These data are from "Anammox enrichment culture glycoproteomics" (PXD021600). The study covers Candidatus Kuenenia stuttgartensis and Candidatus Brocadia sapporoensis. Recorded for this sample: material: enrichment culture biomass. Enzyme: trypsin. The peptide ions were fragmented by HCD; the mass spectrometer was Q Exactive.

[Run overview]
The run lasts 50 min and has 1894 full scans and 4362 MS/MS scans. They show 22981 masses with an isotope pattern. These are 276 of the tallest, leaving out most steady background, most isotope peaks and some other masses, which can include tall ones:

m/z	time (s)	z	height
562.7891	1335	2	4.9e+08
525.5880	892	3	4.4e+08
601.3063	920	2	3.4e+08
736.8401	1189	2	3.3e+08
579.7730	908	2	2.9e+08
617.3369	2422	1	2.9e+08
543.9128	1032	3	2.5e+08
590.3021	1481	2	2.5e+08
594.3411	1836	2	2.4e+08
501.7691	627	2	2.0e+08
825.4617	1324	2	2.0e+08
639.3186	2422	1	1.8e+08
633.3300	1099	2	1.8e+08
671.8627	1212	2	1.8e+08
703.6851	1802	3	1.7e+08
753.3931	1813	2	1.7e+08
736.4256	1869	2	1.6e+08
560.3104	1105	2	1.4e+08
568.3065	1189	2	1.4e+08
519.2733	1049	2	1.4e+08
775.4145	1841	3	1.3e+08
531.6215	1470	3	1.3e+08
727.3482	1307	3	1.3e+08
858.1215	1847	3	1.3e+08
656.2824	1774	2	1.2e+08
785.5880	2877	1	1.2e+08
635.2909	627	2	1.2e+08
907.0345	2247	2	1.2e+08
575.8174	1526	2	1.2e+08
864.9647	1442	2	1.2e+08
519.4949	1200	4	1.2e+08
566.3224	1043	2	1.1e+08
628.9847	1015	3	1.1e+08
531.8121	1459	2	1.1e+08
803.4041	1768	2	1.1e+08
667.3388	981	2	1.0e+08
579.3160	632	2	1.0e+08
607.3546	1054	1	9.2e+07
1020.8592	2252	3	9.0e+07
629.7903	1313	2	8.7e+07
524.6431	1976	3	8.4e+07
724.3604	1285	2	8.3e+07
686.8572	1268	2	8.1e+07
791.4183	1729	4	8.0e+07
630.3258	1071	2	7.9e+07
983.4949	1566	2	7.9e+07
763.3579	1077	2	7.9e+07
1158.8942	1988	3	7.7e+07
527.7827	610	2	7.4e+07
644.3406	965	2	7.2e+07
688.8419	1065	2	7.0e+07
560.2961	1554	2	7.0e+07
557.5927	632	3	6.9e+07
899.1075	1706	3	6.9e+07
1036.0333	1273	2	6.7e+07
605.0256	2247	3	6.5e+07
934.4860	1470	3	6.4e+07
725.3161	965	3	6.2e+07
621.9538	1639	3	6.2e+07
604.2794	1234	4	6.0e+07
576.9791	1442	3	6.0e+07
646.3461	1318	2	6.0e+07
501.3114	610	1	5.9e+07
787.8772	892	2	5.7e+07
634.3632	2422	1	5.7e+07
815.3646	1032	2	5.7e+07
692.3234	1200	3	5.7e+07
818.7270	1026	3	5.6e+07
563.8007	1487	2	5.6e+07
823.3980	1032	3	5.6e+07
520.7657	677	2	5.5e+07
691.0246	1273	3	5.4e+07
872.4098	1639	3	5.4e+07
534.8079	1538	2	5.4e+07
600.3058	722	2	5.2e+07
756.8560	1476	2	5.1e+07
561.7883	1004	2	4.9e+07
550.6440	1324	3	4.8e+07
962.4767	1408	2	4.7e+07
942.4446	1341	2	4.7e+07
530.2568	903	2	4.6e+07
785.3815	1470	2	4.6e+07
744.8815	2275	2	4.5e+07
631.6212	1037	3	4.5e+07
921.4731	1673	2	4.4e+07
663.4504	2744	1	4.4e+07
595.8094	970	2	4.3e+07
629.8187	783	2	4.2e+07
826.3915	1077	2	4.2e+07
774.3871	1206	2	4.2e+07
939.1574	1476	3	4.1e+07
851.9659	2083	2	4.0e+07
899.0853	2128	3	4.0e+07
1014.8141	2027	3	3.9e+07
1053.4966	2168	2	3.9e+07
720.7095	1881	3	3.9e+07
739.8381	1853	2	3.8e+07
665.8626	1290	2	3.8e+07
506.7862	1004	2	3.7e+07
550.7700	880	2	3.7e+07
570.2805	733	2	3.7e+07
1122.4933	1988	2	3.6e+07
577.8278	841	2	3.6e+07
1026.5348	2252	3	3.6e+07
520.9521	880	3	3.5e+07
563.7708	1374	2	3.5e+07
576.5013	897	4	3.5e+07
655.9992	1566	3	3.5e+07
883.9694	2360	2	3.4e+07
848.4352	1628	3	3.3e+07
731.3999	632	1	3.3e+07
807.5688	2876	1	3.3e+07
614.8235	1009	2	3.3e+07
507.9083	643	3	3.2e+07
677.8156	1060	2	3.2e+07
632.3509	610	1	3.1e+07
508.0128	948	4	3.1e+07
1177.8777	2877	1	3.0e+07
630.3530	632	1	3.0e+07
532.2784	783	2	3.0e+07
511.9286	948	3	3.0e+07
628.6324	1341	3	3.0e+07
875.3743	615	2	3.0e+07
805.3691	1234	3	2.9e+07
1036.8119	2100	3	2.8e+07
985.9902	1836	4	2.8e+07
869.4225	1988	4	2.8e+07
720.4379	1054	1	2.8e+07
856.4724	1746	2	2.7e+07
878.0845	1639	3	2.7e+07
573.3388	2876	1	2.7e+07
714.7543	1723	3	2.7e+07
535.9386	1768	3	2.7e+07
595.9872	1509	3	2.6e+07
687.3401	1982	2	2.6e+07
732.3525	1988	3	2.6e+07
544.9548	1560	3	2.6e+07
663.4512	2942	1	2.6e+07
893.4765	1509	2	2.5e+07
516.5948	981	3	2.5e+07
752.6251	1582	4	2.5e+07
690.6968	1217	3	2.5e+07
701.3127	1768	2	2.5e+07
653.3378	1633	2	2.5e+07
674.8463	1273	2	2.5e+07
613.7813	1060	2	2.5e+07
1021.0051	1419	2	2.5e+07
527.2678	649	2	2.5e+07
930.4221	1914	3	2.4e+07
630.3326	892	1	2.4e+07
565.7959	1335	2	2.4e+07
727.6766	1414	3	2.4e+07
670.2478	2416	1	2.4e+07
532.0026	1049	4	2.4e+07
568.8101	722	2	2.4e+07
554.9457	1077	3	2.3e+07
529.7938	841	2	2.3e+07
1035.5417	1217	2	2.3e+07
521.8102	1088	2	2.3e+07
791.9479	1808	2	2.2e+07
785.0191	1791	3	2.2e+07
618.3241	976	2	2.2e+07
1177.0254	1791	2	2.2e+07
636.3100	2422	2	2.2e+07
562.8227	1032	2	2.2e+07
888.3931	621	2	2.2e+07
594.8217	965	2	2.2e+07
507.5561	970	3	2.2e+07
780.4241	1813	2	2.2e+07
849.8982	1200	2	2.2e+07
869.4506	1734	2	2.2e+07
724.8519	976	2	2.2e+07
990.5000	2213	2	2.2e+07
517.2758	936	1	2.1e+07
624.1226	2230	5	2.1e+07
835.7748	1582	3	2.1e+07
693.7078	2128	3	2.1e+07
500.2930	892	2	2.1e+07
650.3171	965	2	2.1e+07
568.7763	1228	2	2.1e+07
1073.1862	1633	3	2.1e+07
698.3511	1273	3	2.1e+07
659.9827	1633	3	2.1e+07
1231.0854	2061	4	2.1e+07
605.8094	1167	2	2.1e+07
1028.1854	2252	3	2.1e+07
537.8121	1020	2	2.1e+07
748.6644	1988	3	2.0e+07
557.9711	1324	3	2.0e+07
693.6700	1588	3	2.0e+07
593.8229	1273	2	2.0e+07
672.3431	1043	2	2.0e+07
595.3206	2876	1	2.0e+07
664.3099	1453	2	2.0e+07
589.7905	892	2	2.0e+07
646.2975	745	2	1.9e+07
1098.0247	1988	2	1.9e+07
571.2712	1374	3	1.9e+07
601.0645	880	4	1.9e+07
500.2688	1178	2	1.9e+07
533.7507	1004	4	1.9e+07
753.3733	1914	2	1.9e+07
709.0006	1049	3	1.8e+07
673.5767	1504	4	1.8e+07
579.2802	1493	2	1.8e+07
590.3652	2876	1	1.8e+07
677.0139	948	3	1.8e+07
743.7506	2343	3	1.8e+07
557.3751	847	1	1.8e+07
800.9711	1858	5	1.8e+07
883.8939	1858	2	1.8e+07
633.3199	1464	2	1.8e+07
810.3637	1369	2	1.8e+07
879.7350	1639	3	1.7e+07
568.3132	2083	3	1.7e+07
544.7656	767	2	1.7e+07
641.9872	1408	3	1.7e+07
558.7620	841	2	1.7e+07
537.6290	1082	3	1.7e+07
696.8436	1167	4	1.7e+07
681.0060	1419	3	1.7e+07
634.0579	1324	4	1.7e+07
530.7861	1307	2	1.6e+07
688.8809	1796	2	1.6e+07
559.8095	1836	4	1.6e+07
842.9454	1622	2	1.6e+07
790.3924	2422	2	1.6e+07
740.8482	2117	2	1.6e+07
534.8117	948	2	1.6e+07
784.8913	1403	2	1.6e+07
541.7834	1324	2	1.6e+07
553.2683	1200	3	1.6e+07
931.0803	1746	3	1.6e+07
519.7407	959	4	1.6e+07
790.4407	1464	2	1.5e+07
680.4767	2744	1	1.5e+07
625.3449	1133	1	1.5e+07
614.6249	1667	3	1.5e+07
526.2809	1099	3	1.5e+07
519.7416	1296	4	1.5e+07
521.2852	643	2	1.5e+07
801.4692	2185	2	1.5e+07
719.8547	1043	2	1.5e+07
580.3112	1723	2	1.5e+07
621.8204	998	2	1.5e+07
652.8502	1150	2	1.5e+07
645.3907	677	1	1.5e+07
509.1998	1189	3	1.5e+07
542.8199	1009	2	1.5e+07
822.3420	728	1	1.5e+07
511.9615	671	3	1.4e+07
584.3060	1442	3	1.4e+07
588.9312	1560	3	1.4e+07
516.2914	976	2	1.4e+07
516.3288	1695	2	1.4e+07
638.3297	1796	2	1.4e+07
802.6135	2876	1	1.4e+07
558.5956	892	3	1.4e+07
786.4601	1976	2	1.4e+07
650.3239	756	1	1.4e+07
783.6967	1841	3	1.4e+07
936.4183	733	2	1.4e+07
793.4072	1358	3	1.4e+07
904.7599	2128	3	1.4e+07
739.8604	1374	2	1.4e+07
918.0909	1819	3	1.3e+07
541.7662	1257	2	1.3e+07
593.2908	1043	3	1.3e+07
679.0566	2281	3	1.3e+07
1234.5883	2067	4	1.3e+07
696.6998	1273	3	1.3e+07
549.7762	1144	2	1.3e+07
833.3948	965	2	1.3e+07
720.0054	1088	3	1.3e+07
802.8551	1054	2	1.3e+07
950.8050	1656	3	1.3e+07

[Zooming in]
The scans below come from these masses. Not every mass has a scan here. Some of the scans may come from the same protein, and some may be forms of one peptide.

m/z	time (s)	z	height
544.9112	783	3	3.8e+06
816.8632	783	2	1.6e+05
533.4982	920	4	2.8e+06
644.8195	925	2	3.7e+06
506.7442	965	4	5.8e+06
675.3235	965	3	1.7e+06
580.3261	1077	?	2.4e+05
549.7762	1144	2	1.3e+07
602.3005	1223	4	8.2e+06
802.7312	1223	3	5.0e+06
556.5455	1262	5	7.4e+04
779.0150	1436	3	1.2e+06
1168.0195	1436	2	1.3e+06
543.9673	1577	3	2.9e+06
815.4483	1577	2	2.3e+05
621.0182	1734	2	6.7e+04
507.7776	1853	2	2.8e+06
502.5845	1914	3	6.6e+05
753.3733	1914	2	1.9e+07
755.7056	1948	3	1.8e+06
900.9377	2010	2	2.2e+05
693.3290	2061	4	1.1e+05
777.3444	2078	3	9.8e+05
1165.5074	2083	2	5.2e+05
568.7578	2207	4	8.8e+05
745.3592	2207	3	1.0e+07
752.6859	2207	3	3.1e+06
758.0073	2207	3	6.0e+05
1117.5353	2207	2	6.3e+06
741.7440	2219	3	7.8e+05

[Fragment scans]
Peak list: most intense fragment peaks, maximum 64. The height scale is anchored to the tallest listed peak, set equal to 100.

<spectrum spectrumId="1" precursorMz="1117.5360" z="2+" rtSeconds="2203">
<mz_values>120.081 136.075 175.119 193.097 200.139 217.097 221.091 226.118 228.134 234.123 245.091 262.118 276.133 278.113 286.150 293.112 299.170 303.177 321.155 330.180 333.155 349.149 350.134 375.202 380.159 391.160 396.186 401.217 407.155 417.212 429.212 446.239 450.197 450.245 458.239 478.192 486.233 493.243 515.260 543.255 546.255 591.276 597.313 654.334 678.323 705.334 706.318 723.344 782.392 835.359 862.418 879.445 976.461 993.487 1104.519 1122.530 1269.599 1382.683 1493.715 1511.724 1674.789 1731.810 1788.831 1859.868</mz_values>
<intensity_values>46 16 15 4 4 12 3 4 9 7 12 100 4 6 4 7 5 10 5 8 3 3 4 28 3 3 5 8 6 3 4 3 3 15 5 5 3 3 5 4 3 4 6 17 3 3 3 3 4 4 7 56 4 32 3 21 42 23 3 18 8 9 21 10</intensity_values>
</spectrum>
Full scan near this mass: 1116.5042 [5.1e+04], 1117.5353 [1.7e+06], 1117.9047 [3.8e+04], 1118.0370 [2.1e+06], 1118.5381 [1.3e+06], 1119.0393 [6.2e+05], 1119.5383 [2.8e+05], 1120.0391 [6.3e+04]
Likeliest peptide: FNLAGGYEIFENPQGFFQR
Estimated confidence: 99%
From: Exported protein (KsCSTR_12640, Q1Q0F7, Kuenenia stuttgartiensis)
Fragment ions: 120.08 immonium F; 136.08 immonium Y; 175.12 y1; 193.10 int GY-CO; 200.14 int NL-CO; 221.09 int GY; 226.12 int PQ; 228.13 int NL; 234.12 a2; 245.09 b2-NH3; 262.12 b2; 276.13 int FQ; 278.11 int GGY; 286.15 y2-NH3; 293.11 int YE; 299.17 int NLA; 303.18 y2; 333.16 int QGF; 349.15 int AGGY; 350.13 int GYE; 375.20 b3; 391.16 int FEN; 407.16 int GGYE; 429.21 b4-NH3; 446.24 b4; 450.25 y3; 486.23 b5-NH3; 543.26 b6-NH3; 597.31 y4; 654.33 y5; 705.33 b7-H2O; 706.32 b7-NH3; 723.34 b7; 782.39 y6; 835.36 b8-NH3; 862.42 y7-NH3; 879.45 y7; 976.46 y8-NH3; 993.49 y8; 1104.52 y9-H2O; 1122.53 y9; 1269.60 y10; 1382.68 y11; 1493.72 y12-H2O; 1511.72 y12; 1674.79 y13; 1731.81 y14; 1788.83 y15; 1859.87 y16

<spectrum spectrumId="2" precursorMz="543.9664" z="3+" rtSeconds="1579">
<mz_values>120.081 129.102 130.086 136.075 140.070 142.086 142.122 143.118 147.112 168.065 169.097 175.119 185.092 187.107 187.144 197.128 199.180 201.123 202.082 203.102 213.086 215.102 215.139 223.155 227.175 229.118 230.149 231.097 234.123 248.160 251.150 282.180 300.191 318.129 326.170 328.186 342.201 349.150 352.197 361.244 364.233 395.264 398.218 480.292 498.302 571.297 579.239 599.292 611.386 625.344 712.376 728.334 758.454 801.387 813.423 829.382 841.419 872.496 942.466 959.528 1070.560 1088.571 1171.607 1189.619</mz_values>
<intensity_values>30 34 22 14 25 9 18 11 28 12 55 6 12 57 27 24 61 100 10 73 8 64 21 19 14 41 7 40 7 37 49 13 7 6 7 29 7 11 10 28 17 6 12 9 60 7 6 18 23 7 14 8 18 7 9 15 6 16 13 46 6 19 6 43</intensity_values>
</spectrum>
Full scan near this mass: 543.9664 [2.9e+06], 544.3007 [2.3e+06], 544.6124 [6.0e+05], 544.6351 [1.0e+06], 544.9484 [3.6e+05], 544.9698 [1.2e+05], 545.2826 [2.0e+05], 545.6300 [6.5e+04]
Likeliest peptide: VDIITESNFLHLTK
Estimated confidence: 99%
From: Exported protein (KsCSTR_12640, Q1Q0F7, Kuenenia stuttgartiensis)
Fragment ions: 120.08 immonium F; 129.10 y1-H2O; 130.09 y1-NH3; 147.11 y1; 187.11 a2; 215.10 b2; 230.15 y2-H2O; 248.16 y2; 300.19 a3; 318.13 int TES; 328.19 b3; 342.20 int DII; 349.15 int SNF; 352.20 int HLT; 361.24 y3; 364.23 int LHL; 398.22 int FLH; 480.29 y4-H2O; 498.30 y4; 611.39 y5; 758.45 y6; 872.50 y7; 959.53 y8; 1070.56 y9-H2O; 1088.57 y9; 1171.61 y10-H2O; 1189.62 y10

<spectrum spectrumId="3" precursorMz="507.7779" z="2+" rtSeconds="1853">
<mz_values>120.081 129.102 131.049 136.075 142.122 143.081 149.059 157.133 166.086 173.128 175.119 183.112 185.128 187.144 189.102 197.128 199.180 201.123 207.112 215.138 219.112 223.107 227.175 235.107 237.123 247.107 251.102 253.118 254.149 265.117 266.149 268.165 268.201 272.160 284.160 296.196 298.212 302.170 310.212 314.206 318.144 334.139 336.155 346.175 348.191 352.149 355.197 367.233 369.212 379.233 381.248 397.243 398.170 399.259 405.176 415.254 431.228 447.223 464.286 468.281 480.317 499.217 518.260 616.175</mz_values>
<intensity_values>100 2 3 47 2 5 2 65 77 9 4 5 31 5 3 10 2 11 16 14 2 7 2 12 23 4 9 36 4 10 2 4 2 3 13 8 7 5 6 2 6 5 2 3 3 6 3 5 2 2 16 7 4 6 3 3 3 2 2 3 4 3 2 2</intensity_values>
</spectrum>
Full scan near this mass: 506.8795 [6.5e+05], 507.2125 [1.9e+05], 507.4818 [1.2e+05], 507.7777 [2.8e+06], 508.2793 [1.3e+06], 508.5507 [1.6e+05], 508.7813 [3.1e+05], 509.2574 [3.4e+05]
Likeliest peptide: AILTVTYSF
Estimated confidence: 75%
Lower-ranked matches: other - 25%
From: Exported protein (KsCSTR_12640, Q1Q0F7, Kuenenia stuttgartiensis), if the peptide is right
Fragment ions: 120.08 immonium F; 136.08 immonium Y; 157.13 a2; 166.09 y1; 173.13 int TV-CO; 183.11 int TV-H2O; 185.13 b2; 187.14 int LT-CO; 197.13 int LT-H2O; 199.18 int IL-CO; 201.12 int TV; 215.14 int LT; 223.11 int YS-CO; 227.18 int IL; 235.11 y2-H2O; 237.12 int TY-CO; 247.11 int TY-H2O; 251.10 int YS; 253.12 y2; 265.12 int TY; 284.16 int TVT-H2O; 296.20 int LTV-H2O; 298.21 b3; 302.17 int TVT; 314.21 int LTV; 334.14 int TYS-H2O; 352.15 int TYS; 381.25 b4-H2O; 398.17 y3-H2O; 399.26 b4; 415.25 int LTVT; 480.32 b5-H2O; 499.22 y4-H2O

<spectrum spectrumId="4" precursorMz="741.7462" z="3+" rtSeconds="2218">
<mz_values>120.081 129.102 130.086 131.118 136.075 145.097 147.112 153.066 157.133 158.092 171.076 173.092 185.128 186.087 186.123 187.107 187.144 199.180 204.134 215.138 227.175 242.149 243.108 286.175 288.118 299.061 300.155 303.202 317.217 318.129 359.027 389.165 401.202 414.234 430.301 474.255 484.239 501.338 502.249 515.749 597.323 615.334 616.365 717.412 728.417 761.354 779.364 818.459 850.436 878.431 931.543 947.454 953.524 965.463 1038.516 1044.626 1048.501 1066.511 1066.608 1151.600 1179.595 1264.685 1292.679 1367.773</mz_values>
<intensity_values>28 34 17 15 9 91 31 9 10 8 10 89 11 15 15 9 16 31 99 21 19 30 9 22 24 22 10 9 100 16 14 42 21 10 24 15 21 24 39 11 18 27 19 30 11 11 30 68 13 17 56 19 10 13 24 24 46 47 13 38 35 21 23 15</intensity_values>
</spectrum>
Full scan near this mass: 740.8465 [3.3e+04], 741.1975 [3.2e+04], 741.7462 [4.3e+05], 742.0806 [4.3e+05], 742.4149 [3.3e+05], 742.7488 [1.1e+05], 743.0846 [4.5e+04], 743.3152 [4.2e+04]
Likeliest peptide: no peptide assigned

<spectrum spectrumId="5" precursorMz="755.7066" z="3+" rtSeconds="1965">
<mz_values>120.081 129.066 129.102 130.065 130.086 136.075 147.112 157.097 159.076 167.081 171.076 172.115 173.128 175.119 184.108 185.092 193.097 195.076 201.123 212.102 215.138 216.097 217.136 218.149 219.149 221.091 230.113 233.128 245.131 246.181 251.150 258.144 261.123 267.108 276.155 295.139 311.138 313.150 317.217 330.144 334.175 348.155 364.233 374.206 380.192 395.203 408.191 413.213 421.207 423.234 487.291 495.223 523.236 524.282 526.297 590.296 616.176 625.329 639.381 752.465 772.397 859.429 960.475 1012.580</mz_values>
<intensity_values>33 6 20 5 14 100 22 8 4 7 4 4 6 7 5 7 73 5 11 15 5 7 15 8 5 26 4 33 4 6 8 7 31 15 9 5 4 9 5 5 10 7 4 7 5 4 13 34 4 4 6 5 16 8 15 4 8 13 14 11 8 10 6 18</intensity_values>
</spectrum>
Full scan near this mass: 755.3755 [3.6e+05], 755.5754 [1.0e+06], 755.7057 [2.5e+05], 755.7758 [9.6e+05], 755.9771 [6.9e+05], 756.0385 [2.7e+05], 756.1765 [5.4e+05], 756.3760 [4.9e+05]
Likeliest peptide: MLFQHFTLTGETSFTTFTR
Estimated confidence: 90%
From: Exported protein (KsCSTR_12640, Q1Q0F7, Kuenenia stuttgartiensis)
Fragment ions: 120.08 immonium F; 175.12 y1; 217.14 a2; 245.13 b2; 423.23 y3; 524.28 y4; 625.33 y5; 772.40 y6; 859.43 y7; 960.48 y8

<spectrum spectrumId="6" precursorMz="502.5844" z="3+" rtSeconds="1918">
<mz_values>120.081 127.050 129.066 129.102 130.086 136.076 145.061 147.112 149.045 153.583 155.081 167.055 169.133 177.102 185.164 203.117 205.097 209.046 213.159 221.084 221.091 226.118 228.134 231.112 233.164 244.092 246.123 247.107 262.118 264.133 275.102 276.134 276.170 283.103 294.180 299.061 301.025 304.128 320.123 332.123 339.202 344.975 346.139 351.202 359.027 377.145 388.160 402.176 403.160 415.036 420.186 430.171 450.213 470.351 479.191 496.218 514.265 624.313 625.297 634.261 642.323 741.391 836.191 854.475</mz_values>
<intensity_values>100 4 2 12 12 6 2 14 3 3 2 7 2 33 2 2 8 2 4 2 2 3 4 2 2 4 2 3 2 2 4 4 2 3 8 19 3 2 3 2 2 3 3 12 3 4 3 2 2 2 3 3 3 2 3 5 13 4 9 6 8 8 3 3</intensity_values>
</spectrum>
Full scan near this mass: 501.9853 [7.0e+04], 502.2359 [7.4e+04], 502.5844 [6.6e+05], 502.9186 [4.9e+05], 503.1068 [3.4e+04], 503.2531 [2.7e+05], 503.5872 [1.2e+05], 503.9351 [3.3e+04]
Likeliest peptide: GFGDAGFLVQYGFK
Estimated confidence: 99%
From: Exported protein (KsCSTR_12640, Q1Q0F7, Kuenenia stuttgartiensis)
Fragment ions: 120.08 immonium F; 129.07 int AG; 129.10 y1-H2O; 130.09 y1-NH3; 136.08 immonium Y; 147.11 y1; 177.10 a2; 185.16 int LV-CO; 205.10 b2; 213.16 int LV; 221.09 int YG; 228.13 int VQ; 244.09 int GDA; 262.12 b3; 276.13 int AGF; 276.17 y2-H2O; 294.18 y2; 320.12 int FGD; 351.20 y3; 377.15 b4; 430.17 b5-H2O; 496.22 int QYGF; 514.27 y4; 625.30 y5-NH3; 634.26 b7-H2O; 642.32 y5; 741.39 y6; 854.48 y7

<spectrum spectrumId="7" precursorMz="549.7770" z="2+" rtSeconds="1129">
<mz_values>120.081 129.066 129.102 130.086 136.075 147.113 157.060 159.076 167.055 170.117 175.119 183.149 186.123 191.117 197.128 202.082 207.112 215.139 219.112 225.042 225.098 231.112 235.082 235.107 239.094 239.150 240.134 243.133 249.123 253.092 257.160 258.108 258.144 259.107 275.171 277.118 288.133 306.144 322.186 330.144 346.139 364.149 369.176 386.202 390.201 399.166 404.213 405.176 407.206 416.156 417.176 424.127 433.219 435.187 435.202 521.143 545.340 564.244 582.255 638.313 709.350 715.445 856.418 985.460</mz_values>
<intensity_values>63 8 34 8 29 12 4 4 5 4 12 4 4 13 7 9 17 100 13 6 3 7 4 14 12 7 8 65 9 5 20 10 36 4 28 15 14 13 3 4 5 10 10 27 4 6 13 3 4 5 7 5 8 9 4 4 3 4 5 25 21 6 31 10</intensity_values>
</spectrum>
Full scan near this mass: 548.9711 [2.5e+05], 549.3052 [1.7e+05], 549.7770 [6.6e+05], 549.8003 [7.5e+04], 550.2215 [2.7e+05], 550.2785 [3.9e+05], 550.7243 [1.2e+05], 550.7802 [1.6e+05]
Likeliest peptide: IEFASFEQK
Estimated confidence: 99%
From: Exported protein (KsCSTR_12640, Q1Q0F7, Kuenenia stuttgartiensis)
Fragment ions: 120.08 immonium F; 129.10 y1-H2O; 130.09 y1-NH3; 147.11 y1; 159.08 int AS; 191.12 int FA-CO; 207.11 int SF-CO; 215.14 a2; 219.11 int FA; 235.11 int SF; 243.13 b2; 249.12 int EF-CO; 257.16 y2-H2O; 258.11 int EQ; 258.14 y2-NH3; 259.11 int EF-H2O; 275.17 y2; 277.12 int EF; 288.13 int FAS-H2O; 306.14 int FAS; 346.14 int SFE-H2O; 364.15 int SFE; 386.20 y3-H2O; 390.20 b3; 404.21 y3; 405.18 int FEQ; 435.19 int EFAS; 638.31 y5; 709.35 y6; 856.42 y7; 985.46 y8

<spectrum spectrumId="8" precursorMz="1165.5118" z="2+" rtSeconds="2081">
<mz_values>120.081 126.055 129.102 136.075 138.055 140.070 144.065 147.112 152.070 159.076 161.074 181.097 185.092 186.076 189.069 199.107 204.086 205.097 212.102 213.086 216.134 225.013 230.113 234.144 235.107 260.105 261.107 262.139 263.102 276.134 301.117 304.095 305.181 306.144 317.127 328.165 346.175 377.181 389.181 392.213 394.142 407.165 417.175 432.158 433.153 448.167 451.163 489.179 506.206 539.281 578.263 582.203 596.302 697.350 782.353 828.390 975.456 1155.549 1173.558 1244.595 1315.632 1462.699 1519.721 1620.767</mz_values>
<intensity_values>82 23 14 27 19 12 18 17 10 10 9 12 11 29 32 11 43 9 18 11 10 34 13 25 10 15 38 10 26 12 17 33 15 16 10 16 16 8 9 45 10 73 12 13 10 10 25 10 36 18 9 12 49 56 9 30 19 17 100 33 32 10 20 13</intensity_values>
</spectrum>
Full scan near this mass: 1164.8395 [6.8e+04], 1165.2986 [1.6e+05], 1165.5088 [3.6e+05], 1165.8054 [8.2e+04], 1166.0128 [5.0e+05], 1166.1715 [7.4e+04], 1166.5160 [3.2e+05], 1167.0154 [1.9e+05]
Likeliest peptide: FDMGMQTGFAAPTFMTGFSASK
Estimated confidence: 99%
From: Exported protein (KsCSTR_12640, Q1Q0F7, Kuenenia stuttgartiensis)
Fragment ions: 120.08 immonium F; 129.10 y1-H2O; 147.11 y1; 159.08 int TG; 161.07 int MG-CO; 181.10 int PT-H2O; 189.07 int MG; 199.11 int PT; 205.10 int GF; 212.10 int QT-H2O; 216.13 y2-H2O; 230.11 int QT; 234.14 y2; 235.11 a2; 260.11 int MQ; 263.10 b2; 276.13 int GFA; 304.10 int DMG; 305.18 y3; 306.14 int TGF; 317.13 int GMQ; 328.17 int PTF-H2O; 346.18 int PTF; 377.18 int TGFA; 392.21 y4; 394.14 b3; 433.15 b4-H2O; 448.17 int MGMQ; 451.16 b4; 539.28 y5; 578.26 int PTFMT; 582.20 b5; 596.30 y6; 697.35 y7; 828.39 y8; 975.46 y9; 1155.55 y11-H2O; 1173.56 y11; 1244.60 y12; 1315.63 y13; 1462.70 y14; 1519.72 y15; 1620.77 y16

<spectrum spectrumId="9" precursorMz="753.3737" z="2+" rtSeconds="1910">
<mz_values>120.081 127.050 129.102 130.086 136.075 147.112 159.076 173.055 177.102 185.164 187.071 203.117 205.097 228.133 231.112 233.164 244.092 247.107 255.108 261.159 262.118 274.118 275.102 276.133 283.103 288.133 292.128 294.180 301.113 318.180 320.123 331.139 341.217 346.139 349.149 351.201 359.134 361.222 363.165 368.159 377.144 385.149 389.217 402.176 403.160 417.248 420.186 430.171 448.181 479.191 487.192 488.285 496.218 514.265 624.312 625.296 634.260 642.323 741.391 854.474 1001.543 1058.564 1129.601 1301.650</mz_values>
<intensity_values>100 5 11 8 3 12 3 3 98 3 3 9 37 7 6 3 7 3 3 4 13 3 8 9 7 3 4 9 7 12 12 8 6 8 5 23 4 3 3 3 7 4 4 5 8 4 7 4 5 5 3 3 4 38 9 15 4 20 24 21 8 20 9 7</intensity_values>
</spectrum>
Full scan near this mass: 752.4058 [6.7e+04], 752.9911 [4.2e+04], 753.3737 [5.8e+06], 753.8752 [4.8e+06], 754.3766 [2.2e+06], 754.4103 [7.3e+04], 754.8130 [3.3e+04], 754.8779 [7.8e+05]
Same neutral mass as scan 6, at another charge and at about the same time. The peaks in common include scan 6's b4, y1, y2, y3, y4, y5, y6 and y7.
Likeliest peptide: GFGDAGFLVQYGFK
Estimated confidence: 99%
From: Exported protein (KsCSTR_12640, Q1Q0F7, Kuenenia stuttgartiensis)
Fragment ions: 120.08 immonium F; 129.10 y1-H2O; 130.09 y1-NH3; 136.08 immonium Y; 147.11 y1; 159.08 int DA-CO; 173.06 int GD; 177.10 a2; 187.07 int DA; 205.10 b2; 228.13 int VQ; 233.16 int FL-CO; 244.09 int GDA; 261.16 int FL; 262.12 b3; 276.13 int AGF; 292.13 int QY; 294.18 y2; 301.11 int GDAG; 318.18 int GFL; 320.12 int FGD; 341.22 int LVQ; 349.15 a4; 351.20 y3; 359.13 b4-H2O; 368.16 int YGF; 377.14 b4; 389.22 int AGFL; 417.25 int GFLV; 420.19 a5; 430.17 b5-H2O; 448.18 b5; 487.19 b6-H2O; 488.29 int FLVQ; 496.22 int QYGF; 514.27 y4; 625.30 y5-NH3; 634.26 b7-H2O; 642.32 y5; 741.39 y6; 854.47 y7; 1001.54 y8; 1058.56 y9; 1129.60 y10; 1301.65 y12

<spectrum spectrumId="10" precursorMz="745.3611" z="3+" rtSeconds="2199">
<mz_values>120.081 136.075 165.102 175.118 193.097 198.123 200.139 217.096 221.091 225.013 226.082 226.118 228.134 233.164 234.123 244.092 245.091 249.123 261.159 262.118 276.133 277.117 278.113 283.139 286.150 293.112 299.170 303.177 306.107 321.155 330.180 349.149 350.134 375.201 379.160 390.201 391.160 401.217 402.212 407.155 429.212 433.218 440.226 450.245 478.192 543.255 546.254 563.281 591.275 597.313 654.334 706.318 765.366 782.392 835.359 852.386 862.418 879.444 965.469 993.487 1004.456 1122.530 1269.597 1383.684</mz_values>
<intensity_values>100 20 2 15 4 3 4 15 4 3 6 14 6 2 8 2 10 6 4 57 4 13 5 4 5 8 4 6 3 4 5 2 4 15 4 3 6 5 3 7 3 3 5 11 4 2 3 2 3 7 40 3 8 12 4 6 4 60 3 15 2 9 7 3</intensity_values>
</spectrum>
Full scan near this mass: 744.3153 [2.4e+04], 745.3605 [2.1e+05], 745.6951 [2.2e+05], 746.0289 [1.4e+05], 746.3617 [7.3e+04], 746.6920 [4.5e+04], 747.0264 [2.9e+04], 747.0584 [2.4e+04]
The same neutral mass as scan 1, in a different charge state and at about the same time. Recurring here: that scan's y3, y4, y5, y6, y7, y8, y9 and y10.
Likeliest peptide: FNLAGGYEIFENPQGFFQR
Estimated confidence: 99%
From: Exported protein (KsCSTR_12640, Q1Q0F7, Kuenenia stuttgartiensis)
Fragment ions: 120.08 immonium F; 136.08 immonium Y; 175.12 y1; 193.10 int GY-CO; 198.12 int PQ-CO; 200.14 int NL-CO; 221.09 int GY; 226.08 int EN-H2O; 226.12 int PQ; 228.13 int NL; 233.16 int IF-CO; 234.12 a2; 244.09 int EN; 245.09 b2-NH3; 249.12 int FE-CO; 261.16 int IF; 262.12 b2; 276.13 int FQ; 277.12 int FE; 278.11 int GGY; 283.14 int PQG; 286.15 y2-NH3; 293.11 int YE; 299.17 int NLA; 303.18 y2; 349.15 int AGGY; 350.13 int GYE; 375.20 b3; 390.20 int EIF; 391.16 int FEN; 407.16 int GGYE; 429.21 b4-NH3; 433.22 y3-NH3; 440.23 y7^2; 450.25 y3; 543.26 b6-NH3; 597.31 y4; 654.33 y5; 706.32 b7-NH3; 765.37 y6-NH3; 782.39 y6; 835.36 b8-NH3; 852.39 b8; 862.42 y7-NH3; 879.44 y7; 965.47 b9; 993.49 y8; 1122.53 y9; 1269.60 y10

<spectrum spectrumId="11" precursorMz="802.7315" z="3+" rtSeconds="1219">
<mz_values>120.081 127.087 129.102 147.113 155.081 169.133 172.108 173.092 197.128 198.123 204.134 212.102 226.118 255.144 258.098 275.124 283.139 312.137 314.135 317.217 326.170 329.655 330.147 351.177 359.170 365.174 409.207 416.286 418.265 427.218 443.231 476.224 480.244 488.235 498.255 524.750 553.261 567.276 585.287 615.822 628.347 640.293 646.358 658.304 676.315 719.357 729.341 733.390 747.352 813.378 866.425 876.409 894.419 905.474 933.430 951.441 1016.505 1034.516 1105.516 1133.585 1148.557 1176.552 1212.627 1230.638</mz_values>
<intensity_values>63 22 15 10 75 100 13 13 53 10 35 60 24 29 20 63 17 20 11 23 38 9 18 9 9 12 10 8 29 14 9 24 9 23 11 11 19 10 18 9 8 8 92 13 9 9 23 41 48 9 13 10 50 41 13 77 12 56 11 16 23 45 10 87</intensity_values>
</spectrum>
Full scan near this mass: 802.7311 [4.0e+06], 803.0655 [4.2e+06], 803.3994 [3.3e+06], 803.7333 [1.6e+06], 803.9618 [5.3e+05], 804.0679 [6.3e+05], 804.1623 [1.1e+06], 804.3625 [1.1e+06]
Likeliest peptide: HHGGVSTAFGPGAPVETASPMTLGK
Estimated confidence: 99%
From: Exported protein (KsCSTR_12640, Q1Q0F7, Kuenenia stuttgartiensis)
Fragment ions: 120.08 immonium F; 127.09 int GP-CO; 129.10 y1-H2O; 147.11 y1; 155.08 int GP; 169.13 int PV-CO; 173.09 int TA; 197.13 int PV; 204.13 y2; 212.10 int GPG; 226.12 int PGA; 275.12 b2; 283.14 int GPGA; 312.14 int PMT-H2O; 314.14 b3-H2O; 317.22 y3; 326.17 int PVE; 329.66 b7-H2O^2; 330.15 int PMT; 351.18 int HGGV; 359.17 int FGPG; 365.17 b8-H2O^2; 418.27 y4; 427.22 int PVET; 443.23 int PMTL; 476.22 b10^2; 488.24 b5; 498.26 int PVETA; 524.75 b11^2; 553.26 b12^2; 585.29 int PVETAS; 615.82 y12^2; 628.35 y6-H2O; 646.36 y6; 658.30 b7-H2O; 676.32 b7; 719.36 a8; 729.34 b8-H2O; 733.39 y7; 747.35 b8; 866.43 a9; 876.41 b9-H2O; 894.42 b9; 905.47 y9; 933.43 b10-H2O; 951.44 b10; 1016.51 y10-H2O; 1034.52 y10; 1105.52 b12; 1133.59 y11; 1148.56 a13; 1176.55 b13; 1212.63 y12-H2O; 1230.64 y12

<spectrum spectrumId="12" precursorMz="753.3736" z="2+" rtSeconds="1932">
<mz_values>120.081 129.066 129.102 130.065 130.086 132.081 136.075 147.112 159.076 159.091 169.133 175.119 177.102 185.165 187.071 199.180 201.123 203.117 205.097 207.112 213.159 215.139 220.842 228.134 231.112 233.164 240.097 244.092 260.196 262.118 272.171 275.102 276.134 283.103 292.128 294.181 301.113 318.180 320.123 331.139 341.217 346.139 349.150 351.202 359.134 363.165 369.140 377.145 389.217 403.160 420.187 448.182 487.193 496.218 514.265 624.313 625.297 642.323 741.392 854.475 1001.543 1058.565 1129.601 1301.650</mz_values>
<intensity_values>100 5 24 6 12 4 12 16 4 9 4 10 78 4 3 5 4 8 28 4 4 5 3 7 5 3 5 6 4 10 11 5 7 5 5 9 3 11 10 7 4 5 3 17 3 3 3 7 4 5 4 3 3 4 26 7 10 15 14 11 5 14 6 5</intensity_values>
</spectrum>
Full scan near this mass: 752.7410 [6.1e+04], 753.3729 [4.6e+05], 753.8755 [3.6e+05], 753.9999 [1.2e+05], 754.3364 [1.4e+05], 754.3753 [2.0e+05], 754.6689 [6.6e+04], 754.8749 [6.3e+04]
The same precursor as scan 9 and at about the same time. The peaks in common include that scan's y4, y5, y6, y7, y8, y9, y10 and y12.
Likeliest peptide: GFGDAGFLVQYGFK
Estimated confidence: 99%
From: Exported protein (KsCSTR_12640, Q1Q0F7, Kuenenia stuttgartiensis)
Fragment ions: 120.08 immonium F; 129.07 int AG; 129.10 y1-H2O; 130.09 y1-NH3; 136.08 immonium Y; 147.11 y1; 159.08 int DA-CO; 177.10 a2; 185.17 int LV-CO; 187.07 int DA; 205.10 b2; 213.16 int LV; 228.13 int VQ; 244.09 int GDA; 262.12 b3; 276.13 int AGF; 292.13 int QY; 294.18 y2; 301.11 int GDAG; 318.18 int GFL; 320.12 int FGD; 341.22 int LVQ; 349.15 a4; 351.20 y3; 359.13 b4-H2O; 377.15 b4; 389.22 int AGFL; 420.19 a5; 448.18 b5; 487.19 b6-H2O; 496.22 int QYGF; 514.27 y4; 625.30 y5-NH3; 642.32 y5; 741.39 y6; 854.48 y7; 1001.54 y8; 1058.57 y9; 1129.60 y10; 1301.65 y12

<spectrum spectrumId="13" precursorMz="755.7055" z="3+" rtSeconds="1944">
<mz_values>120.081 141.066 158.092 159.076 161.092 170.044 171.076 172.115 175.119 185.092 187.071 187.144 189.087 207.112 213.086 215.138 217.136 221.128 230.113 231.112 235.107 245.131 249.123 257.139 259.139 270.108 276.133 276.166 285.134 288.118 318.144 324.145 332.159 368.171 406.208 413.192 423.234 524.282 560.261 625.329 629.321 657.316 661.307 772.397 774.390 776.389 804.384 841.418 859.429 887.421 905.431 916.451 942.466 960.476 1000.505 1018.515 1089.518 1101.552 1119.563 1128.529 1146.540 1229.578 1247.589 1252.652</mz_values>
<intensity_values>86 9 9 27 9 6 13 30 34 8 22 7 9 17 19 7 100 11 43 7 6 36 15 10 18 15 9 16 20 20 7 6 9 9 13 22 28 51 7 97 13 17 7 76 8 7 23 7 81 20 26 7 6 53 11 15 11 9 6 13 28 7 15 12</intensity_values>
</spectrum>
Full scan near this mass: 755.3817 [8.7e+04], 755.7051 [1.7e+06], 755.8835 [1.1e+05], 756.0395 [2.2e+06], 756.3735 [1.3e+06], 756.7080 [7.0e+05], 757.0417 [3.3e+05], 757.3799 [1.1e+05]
Same precursor as scan 5 and at about the same time. Recurring here: that scan's b2, y1, y3, y4, y5, y6, y7 and y8.
Likeliest peptide: MLFQHFTLTGETSFTTFTR
Estimated confidence: 99%
From: Exported protein (KsCSTR_12640, Q1Q0F7, Kuenenia stuttgartiensis)
Fragment ions: 120.08 immonium F; 141.07 int TG-H2O; 158.09 y1-NH3; 159.08 int TG; 161.09 int TS-CO; 171.08 int TS-H2O; 175.12 y1; 187.07 int GE; 187.14 int TL-CO; 189.09 int TS; 207.11 int SF-CO; 215.14 int TL; 217.14 a2; 221.13 int FT-CO; 231.11 int FT-H2O; 235.11 int SF; 245.13 b2; 249.12 int FT; 257.14 int HF-CO; 259.14 y2-NH3; 270.11 int TGE-H2O; 276.13 int FQ; 276.17 y2; 285.13 int HF; 288.12 int TGE; 406.21 y3-NH3; 413.19 int FQH; 423.23 y3; 524.28 y4; 560.26 int FQHF; 625.33 y5; 629.32 a5; 657.32 b5; 772.40 y6; 776.39 a6; 804.38 b6; 841.42 y7-H2O; 859.43 y7; 887.42 b7-H2O; 905.43 b7; 942.47 y8-H2O; 960.48 y8; 1000.51 b8-H2O; 1018.52 b8; 1089.52 y9; 1101.55 b9-H2O; 1119.56 b9; 1128.53 y10-H2O; 1146.54 y10; 1229.58 y11-H2O; 1247.59 y11

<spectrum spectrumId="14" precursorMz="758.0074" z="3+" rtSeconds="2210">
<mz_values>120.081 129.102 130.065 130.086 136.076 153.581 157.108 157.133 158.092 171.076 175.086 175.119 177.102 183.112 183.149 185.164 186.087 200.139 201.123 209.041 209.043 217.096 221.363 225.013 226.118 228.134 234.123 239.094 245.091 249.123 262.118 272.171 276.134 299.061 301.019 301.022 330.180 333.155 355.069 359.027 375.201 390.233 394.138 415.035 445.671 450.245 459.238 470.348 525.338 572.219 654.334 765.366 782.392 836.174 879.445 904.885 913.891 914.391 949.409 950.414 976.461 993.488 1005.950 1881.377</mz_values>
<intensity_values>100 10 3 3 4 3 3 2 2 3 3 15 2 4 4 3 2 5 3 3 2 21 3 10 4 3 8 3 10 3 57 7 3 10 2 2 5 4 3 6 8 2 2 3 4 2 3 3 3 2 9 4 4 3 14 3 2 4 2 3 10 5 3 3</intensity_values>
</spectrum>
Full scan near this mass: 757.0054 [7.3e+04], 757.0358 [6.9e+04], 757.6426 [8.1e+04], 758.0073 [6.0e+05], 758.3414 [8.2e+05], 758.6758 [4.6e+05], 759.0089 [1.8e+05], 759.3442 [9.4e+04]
Relative to scan 10, this peptide measures about 37.94 Da heavier. Recurring here: scan 10's b2, b3, y1, y3, y5, y6, y7 and y8.
Likeliest peptide: FNLAGGYEIFENPQGFFQR plus a calcium ion in place of two protons (+37.947 Da), site not determined
Estimated confidence: 90%
From: Exported protein (KsCSTR_12640, Q1Q0F7, Kuenenia stuttgartiensis)
Fragment ions: 120.08 immonium F; 136.08 immonium Y; 157.11 y1-H2O; 158.09 y1-NH3; 175.12 y1; 186.09 int QG; 200.14 int NL-CO; 226.12 int PQ; 228.13 int NL; 234.12 a2; 245.09 b2-NH3; 262.12 b2; 276.13 int FQ; 333.16 int QGF; 375.20 b3; 450.25 y3; 654.33 y5; 765.37 y6-NH3; 782.39 y6; 879.45 y7; 904.89 y15-H2O^2; 913.89 y15^2; 914.39 y15^2 13C; 949.41 y16^2; 976.46 y8-NH3; 993.49 y8; 1005.95 y17^2

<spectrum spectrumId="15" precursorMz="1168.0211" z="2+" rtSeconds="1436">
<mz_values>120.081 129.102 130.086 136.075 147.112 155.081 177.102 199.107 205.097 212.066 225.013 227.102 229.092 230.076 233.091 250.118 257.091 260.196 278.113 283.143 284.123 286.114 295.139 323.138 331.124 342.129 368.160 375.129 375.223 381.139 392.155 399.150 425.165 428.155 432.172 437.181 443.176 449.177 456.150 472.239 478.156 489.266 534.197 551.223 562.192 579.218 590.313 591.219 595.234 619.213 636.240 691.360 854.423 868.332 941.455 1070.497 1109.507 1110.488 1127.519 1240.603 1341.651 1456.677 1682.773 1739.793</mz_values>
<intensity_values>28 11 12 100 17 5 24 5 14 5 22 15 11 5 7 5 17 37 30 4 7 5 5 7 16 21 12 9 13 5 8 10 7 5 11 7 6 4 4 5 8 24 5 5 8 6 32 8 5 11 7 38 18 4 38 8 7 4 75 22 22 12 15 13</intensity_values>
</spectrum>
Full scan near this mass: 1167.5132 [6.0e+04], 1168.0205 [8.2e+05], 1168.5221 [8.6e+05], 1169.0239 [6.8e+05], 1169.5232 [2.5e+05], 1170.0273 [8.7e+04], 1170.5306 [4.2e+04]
Likeliest peptide: GFYNNGPEDTIGESYTTNDLK
Estimated confidence: 99%
From: Exported protein (KsCSTR_12640, Q1Q0F7, Kuenenia stuttgartiensis)
Fragment ions: 120.08 immonium F; 129.10 y1-H2O; 130.09 y1-NH3; 136.08 immonium Y; 147.11 y1; 155.08 int GP; 177.10 a2; 199.11 int PE-CO; 205.10 b2; 227.10 int PE; 229.09 int NN; 230.08 int ND; 250.12 int YN-CO; 260.20 y2; 278.11 int YN; 284.12 int GPE; 286.11 int NNG; 331.12 int TND; 342.13 int PED; 368.16 b3; 375.22 y3; 392.16 int YNN; 399.15 int GPED; 432.17 int TTND; 443.18 int PEDT; 449.18 int YNNG; 472.24 y4-NH3; 489.27 y4; 579.22 b5-NH3; 590.31 y5; 636.24 b6-NH3; 691.36 y6; 854.42 y7; 941.46 y8; 1070.50 y9; 1109.51 y10-H2O; 1110.49 y10-NH3; 1127.52 y10; 1240.60 y11; 1341.65 y12; 1456.68 y13; 1682.77 y15; 1739.79 y16

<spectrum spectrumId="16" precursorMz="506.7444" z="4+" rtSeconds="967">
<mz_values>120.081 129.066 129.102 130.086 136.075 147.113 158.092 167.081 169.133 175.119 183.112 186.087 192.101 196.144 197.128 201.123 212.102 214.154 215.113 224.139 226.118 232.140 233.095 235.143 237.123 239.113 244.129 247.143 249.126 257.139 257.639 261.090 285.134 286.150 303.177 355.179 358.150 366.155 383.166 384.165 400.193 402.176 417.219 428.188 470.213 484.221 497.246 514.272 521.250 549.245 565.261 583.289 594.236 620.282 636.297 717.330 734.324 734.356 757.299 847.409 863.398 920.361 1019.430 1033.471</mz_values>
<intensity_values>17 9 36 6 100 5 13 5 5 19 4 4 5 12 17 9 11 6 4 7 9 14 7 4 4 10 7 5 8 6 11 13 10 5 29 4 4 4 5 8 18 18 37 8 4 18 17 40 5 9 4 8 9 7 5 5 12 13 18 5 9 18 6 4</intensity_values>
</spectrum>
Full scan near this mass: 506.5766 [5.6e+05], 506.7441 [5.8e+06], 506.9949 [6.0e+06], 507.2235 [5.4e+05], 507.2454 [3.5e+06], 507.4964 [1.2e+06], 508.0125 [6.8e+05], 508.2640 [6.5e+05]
Likeliest peptide: YTHFANLADKEGYPNAGR
Estimated confidence: 99%
From: Rubrerythrin-2 (rbr, Q1Q539, Kuenenia stuttgartiensis)
Fragment ions: 120.08 immonium F; 129.07 int AG; 136.08 immonium Y; 158.09 y1-NH3; 175.12 y1; 186.09 int AN; 212.10 int PN; 215.11 y2-NH3; 232.14 y2; 237.12 a2; 239.11 int TH; 244.13 int DK; 249.13 y5-NH3^2; 257.14 int HF-CO; 257.64 y5^2; 285.13 int HF; 286.15 y3-NH3; 303.18 y3; 384.17 b3-H2O; 400.19 y4-NH3; 402.18 b3; 417.22 y4; 470.21 int HFAN; 497.25 y5-NH3; 514.27 y5; 521.25 a4; 549.25 b4; 620.28 b5; 717.33 y7-NH3; 734.32 b6; 734.36 y7; 847.41 b7; 863.40 y8; 1033.47 b9

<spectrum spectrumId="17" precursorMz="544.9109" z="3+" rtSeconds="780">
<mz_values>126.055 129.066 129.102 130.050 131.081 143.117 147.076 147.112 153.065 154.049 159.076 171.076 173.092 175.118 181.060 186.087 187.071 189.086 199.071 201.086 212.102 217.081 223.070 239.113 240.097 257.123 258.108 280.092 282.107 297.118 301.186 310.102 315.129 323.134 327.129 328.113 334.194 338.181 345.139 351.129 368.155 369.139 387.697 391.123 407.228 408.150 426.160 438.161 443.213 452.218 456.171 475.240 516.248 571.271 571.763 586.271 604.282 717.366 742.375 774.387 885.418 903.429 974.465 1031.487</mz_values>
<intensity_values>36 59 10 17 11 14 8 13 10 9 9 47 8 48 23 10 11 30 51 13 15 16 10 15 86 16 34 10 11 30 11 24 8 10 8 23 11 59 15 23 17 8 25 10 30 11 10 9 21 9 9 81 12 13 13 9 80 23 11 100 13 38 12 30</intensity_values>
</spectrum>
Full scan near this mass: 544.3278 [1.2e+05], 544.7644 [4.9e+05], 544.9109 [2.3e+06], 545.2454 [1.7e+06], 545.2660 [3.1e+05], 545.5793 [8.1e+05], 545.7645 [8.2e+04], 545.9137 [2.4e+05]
Likeliest peptide: ESEQQGAEGLEHYR
Estimated confidence: 99%
From: Exported protein (KsCSTR_12640, Q1Q0F7, Kuenenia stuttgartiensis)
Fragment ions: 129.07 int GA; 159.08 int EG-CO; 173.09 int AE-CO; 175.12 y1; 186.09 int QG; 187.07 int EG; 189.09 a2; 199.07 b2-H2O; 201.09 int AE; 217.08 b2; 240.10 int EQ-H2O; 257.12 int QQ; 258.11 int EQ; 315.13 int GAEG; 327.13 int SEQ-H2O; 328.11 b3-H2O; 338.18 y2; 345.14 int SEQ; 387.70 y6^2; 443.21 y7-H2O^2; 452.22 y7^2; 456.17 b4-H2O; 475.24 y3; 516.25 y9^2; 571.27 y10-H2O^2; 571.76 y10-NH3^2; 586.27 y4-H2O; 604.28 y4; 717.37 y5; 774.39 y6; 885.42 y7-H2O; 903.43 y7; 974.47 y8; 1031.49 y9

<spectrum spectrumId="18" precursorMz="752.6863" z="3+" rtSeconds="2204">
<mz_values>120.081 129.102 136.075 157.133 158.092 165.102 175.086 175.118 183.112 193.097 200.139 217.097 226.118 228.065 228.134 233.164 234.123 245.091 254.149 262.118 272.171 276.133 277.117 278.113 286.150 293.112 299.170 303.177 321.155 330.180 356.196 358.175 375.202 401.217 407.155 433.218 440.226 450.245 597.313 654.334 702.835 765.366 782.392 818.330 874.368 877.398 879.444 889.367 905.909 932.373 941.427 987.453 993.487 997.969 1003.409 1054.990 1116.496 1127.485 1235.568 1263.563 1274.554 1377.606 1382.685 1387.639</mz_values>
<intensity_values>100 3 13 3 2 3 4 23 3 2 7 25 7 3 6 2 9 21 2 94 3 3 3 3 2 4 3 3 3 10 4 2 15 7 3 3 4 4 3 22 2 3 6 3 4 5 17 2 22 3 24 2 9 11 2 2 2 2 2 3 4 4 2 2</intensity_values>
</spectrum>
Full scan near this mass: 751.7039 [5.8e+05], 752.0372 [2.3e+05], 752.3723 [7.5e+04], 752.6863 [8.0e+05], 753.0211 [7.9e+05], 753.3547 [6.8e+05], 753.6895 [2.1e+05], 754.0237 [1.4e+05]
Relative to scan 10, this peptide measures about 21.98 Da heavier. Shared peaks include scan 10's y2, y3, y4, y5, y6, y7, y7^2 and y8. Shifted by that mass: scan 10's b8 to 874.37, b9 to 987.45.
Likeliest peptide: FNLAGGYEIFENPQGFFQR + a sodium ion in place of a proton (+21.982 Da) (site open)
Estimated confidence: 90%
From: Exported protein (KsCSTR_12640, Q1Q0F7, Kuenenia stuttgartiensis)
Fragment ions: 120.08 immonium F; 136.08 immonium Y; 158.09 y1-NH3; 175.12 y1; 200.14 int NL-CO; 226.12 int PQ; 228.13 int NL; 234.12 a2; 245.09 b2-NH3; 262.12 b2; 276.13 int FQ; 277.12 int FE; 278.11 int GGY; 286.15 y2-NH3; 299.17 int NLA; 303.18 y2; 358.18 b3-NH3; 375.20 b3; 433.22 y3-NH3; 440.23 y7^2; 450.25 y3; 597.31 y4; 654.33 y5; 765.37 y6-NH3; 782.39 y6; 874.37 b8; 877.40 y14^2; 879.44 y7; 905.91 y15^2; 941.43 y16^2; 987.45 b9; 993.49 y8; 997.97 y17^2; 1054.99 y18^2; 1235.57 a11; 1263.56 b11; 1377.61 b12; 1382.69 y11

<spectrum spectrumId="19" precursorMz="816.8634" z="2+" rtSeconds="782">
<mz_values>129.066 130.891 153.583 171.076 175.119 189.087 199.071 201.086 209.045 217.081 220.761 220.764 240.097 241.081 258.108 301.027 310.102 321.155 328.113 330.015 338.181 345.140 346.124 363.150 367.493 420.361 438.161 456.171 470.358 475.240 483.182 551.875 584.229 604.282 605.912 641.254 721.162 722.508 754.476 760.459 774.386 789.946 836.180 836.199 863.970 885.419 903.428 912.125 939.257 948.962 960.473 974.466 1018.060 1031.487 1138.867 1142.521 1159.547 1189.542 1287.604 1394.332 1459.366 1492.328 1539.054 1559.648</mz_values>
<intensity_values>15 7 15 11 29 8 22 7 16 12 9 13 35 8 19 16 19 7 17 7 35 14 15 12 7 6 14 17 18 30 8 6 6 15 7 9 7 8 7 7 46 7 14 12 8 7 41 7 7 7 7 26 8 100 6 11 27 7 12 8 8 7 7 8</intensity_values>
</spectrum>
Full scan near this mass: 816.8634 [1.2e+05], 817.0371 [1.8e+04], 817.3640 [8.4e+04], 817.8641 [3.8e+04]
The same neutral mass as scan 17, in a different charge state and at about the same time. Recurring here: that scan's y1, y2, y3, y4, y6, y7, y8 and y9.
Likeliest peptide: ESEQQGAEGLEHYR
Estimated confidence: 99%
From: Exported protein (KsCSTR_12640, Q1Q0F7, Kuenenia stuttgartiensis)
Fragment ions: 129.07 int GA; 175.12 y1; 189.09 a2; 199.07 b2-H2O; 201.09 int AE; 217.08 b2; 240.10 int EQ-H2O; 258.11 int EQ; 321.16 y2-NH3; 328.11 b3-H2O; 338.18 y2; 345.14 int SEQ; 346.12 b3; 456.17 b4-H2O; 475.24 y3; 584.23 b5-H2O; 604.28 y4; 641.25 b6-H2O; 774.39 y6; 885.42 y7-H2O; 903.43 y7; 974.47 y8; 1031.49 y9; 1142.52 y10-NH3; 1159.55 y10; 1287.60 y11

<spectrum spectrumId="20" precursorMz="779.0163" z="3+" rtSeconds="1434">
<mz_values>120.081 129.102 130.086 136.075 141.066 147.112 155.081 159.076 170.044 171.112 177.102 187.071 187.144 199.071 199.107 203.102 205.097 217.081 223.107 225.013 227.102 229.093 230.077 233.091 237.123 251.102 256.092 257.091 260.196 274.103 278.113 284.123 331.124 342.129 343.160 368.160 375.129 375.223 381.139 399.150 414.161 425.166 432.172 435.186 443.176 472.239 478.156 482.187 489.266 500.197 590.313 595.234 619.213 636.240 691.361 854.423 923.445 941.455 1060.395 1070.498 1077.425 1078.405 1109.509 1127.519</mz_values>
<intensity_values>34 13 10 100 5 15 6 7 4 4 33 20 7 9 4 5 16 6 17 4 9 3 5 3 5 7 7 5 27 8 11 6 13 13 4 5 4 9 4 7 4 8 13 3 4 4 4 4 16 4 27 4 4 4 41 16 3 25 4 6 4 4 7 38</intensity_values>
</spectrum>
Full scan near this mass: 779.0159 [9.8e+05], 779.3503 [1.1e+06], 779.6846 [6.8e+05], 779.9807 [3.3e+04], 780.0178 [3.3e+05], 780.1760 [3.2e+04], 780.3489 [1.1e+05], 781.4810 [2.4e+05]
The same neutral mass as scan 15, in a different charge state and at about the same time. The peaks in common include that scan's y3, y4, y5, y6, y7, y8, y9 and y10.
Likeliest peptide: GFYNNGPEDTIGESYTTNDLK
Estimated confidence: 99%
From: Exported protein (KsCSTR_12640, Q1Q0F7, Kuenenia stuttgartiensis)
Fragment ions: 120.08 immonium F; 129.10 y1-H2O; 130.09 y1-NH3; 136.08 immonium Y; 147.11 y1; 155.08 int GP; 159.08 int GE-CO; 171.11 int IG; 177.10 a2; 187.07 int GE; 199.07 int DT-H2O; 199.11 int PE-CO; 203.10 int TT; 205.10 b2; 217.08 int DT; 223.11 int SY-CO; 227.10 int PE; 229.09 int NN; 230.08 int ND; 233.09 int SY-H2O; 251.10 int SY; 256.09 int GES-H2O; 260.20 y2; 274.10 int GES; 278.11 int YN; 284.12 int GPE; 331.12 int TND; 342.13 int PED; 343.16 int NDL; 368.16 b3; 375.22 y3; 399.15 int GPED; 432.17 int TTND; 443.18 int PEDT; 472.24 y4-NH3; 489.27 y4; 590.31 y5; 636.24 b6-NH3; 691.36 y6; 854.42 y7; 923.45 y8-H2O; 941.46 y8; 1070.50 y9; 1077.43 b10-H2O; 1078.41 b10-NH3; 1109.51 y10-H2O; 1127.52 y10

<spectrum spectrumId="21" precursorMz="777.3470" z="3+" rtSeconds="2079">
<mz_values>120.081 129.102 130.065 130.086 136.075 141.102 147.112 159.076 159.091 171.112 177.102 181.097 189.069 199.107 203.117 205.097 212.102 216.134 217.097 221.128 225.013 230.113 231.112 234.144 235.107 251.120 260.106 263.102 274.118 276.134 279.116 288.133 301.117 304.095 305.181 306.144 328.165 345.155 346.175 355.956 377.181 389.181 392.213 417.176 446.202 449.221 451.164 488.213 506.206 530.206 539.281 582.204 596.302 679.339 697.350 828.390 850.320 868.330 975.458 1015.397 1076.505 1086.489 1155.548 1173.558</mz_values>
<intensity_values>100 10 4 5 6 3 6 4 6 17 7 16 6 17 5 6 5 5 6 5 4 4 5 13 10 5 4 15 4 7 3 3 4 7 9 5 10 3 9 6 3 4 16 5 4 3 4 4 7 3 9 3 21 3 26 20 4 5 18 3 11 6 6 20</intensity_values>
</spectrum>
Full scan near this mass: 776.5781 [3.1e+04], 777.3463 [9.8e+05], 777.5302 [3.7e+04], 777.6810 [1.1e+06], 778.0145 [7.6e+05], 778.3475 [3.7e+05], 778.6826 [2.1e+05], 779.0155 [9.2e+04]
The same neutral mass as scan 8, in a different charge state and at about the same time. Shared peaks include that scan's y3, y4, y5, y6, y7, y8, y9 and y11.
Likeliest peptide: FDMGMQTGFAAPTFMTGFSASK
Estimated confidence: 99%
From: Exported protein (KsCSTR_12640, Q1Q0F7, Kuenenia stuttgartiensis)
Fragment ions: 120.08 immonium F; 129.10 y1-H2O; 130.09 y1-NH3; 147.11 y1; 159.08 int TG; 171.11 int PT-CO; 177.10 int GF-CO; 181.10 int PT-H2O; 189.07 int MG; 199.11 int PT; 205.10 int GF; 212.10 int QT-H2O; 216.13 y2-H2O; 230.11 int QT; 234.14 y2; 235.11 a2; 251.12 int FM-CO; 260.11 int MQ; 263.10 b2; 276.13 int GFA; 279.12 int FM; 288.13 int TGF-H2O; 304.10 int DMG; 305.18 y3; 306.14 int TGF; 328.17 int PTF-H2O; 346.18 int PTF; 377.18 int TGFA; 392.21 y4; 451.16 b4; 539.28 y5; 582.20 b5; 596.30 y6; 679.34 y7-H2O; 697.35 y7; 828.39 y8; 850.32 b8-H2O; 868.33 b8; 975.46 y9; 1015.40 b9; 1076.51 y10; 1155.55 y11-H2O; 1173.56 y11

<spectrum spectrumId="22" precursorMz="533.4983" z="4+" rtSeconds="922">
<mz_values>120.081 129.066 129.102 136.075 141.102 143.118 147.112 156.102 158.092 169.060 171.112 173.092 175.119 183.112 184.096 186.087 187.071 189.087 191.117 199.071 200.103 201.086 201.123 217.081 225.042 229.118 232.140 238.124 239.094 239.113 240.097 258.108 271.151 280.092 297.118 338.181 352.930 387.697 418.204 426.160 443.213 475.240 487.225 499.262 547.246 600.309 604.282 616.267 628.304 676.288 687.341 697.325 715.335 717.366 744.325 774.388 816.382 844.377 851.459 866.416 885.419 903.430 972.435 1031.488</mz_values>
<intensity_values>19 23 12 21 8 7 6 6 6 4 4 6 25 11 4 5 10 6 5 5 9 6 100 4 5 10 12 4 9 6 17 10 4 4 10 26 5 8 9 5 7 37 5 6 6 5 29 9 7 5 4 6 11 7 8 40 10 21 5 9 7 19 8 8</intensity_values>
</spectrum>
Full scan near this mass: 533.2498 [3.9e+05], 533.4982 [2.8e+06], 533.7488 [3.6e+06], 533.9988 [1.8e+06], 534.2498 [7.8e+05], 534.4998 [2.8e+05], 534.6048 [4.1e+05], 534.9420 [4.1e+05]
Compared with scan 19, this peptide measures about 498.25 Da heavier. The peaks in common include scan 19's y1, y2, y3, y4, y6, y7 and y9. Shifted by that mass: that scan's b2 to 715.34 (b6 here), b3 to 844.38 (b7 here).
Likeliest peptide: DLNRESEQQGAEGLEHYR
Estimated confidence: 99%
From: Exported protein (KsCSTR_12640, Q1Q0F7, Kuenenia stuttgartiensis)
Fragment ions: 129.07 int GA; 136.08 immonium Y; 143.12 int GL-CO; 158.09 y1-NH3; 169.06 int EG-H2O; 171.11 int GL; 173.09 int AE-CO; 175.12 y1; 186.09 int QG; 187.07 int EG; 189.09 int ES-CO; 199.07 int ES-H2O; 201.09 int AE; 201.12 a2; 217.08 int ES; 229.12 b2; 238.12 y3^2; 240.10 int EQ-H2O; 258.11 int EQ; 271.15 int NR; 338.18 y2; 387.70 y6^2; 443.21 y7-H2O^2; 475.24 y3; 487.23 int NRES; 499.26 b4; 600.31 a5; 604.28 y4; 628.30 b5; 687.34 a6; 697.33 b6-H2O; 715.34 b6; 717.37 y5; 774.39 y6; 816.38 a7; 844.38 b7; 885.42 y7-H2O; 903.43 y7; 972.44 b8; 1031.49 y9

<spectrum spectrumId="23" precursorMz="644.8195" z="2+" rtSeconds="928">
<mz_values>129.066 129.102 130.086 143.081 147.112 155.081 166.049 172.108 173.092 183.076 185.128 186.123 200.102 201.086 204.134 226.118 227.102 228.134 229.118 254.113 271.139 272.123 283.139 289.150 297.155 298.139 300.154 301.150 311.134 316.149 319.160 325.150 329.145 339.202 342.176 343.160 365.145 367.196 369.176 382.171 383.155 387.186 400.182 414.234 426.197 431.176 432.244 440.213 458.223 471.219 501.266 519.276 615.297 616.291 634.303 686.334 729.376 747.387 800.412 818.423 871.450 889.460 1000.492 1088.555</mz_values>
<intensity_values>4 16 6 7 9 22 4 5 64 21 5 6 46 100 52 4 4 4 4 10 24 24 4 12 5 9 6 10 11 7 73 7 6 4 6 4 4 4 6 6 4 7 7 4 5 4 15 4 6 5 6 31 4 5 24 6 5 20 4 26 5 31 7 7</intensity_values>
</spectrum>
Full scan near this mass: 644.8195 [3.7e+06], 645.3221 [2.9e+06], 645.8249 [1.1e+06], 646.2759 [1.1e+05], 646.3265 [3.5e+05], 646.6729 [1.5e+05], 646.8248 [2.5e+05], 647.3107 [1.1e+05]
Likeliest peptide: not identified

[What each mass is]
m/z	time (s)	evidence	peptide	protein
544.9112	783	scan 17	ESEQQGAEGLEHYR	Exported protein (Q1Q0F7)
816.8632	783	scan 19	ESEQQGAEGLEHYR	Exported protein (Q1Q0F7)
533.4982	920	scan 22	DLNRESEQQGAEGLEHYR	Exported protein (Q1Q0F7)
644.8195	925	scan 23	not assigned	-
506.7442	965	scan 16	YTHFANLADKEGYPNAGR	rbr
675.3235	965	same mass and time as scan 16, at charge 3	YTHFANLADKEGYPNAGR	rbr
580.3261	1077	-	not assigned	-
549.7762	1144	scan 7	IEFASFEQK	Exported protein (Q1Q0F7)
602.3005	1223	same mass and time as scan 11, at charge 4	HHGGVSTAFGPGAPVETASPMTLGK	Exported protein (Q1Q0F7)
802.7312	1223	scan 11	HHGGVSTAFGPGAPVETASPMTLGK	Exported protein (Q1Q0F7)
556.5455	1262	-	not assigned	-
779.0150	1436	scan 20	GFYNNGPEDTIGESYTTNDLK	Exported protein (Q1Q0F7)
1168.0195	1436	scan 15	GFYNNGPEDTIGESYTTNDLK	Exported protein (Q1Q0F7)
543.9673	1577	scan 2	VDIITESNFLHLTK	Exported protein (Q1Q0F7)
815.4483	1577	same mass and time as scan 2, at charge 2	VDIITESNFLHLTK	Exported protein (Q1Q0F7)
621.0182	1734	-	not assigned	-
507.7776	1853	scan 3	AILTVTYSF (uncertain)	Exported protein (Q1Q0F7), if the peptide is right
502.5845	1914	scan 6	GFGDAGFLVQYGFK	Exported protein (Q1Q0F7)
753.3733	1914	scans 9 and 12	GFGDAGFLVQYGFK	Exported protein (Q1Q0F7)
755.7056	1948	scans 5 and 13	MLFQHFTLTGETSFTTFTR	Exported protein (Q1Q0F7)
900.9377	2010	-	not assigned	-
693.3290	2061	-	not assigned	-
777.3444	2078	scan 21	FDMGMQTGFAAPTFMTGFSASK	Exported protein (Q1Q0F7)
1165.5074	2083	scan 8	FDMGMQTGFAAPTFMTGFSASK	Exported protein (Q1Q0F7)
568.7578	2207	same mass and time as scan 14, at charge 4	FNLAGGYEIFENPQGFFQR plus a calcium ion in place of two protons (+37.947 Da), site not determined	Exported protein (Q1Q0F7)
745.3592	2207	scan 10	FNLAGGYEIFENPQGFFQR	Exported protein (Q1Q0F7)
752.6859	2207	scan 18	FNLAGGYEIFENPQGFFQR plus a sodium ion in place of a proton (+21.982 Da), site not determined	Exported protein (Q1Q0F7)
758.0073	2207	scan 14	FNLAGGYEIFENPQGFFQR and a calcium ion in place of two protons (+37.947 Da), position not fixed by the fragments	Exported protein (Q1Q0F7)
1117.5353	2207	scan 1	FNLAGGYEIFENPQGFFQR	Exported protein (Q1Q0F7)
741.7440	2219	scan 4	not assigned	-

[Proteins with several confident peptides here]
- Scans 1, 2, 5, 6, 7, 8, 9, 10, 11, 12, 13, 14, 15, 17, 18, 19, 20, 21 and 22: 10 peptides of Exported protein (KsCSTR_12640, Q1Q0F7, Kuenenia stuttgartiensis). These scans cover residues 27-51, 60-68, 115-128, 137-157, 181-221, 233-265 and 309-326 of its 335 residues. Scan 3 may belong here too.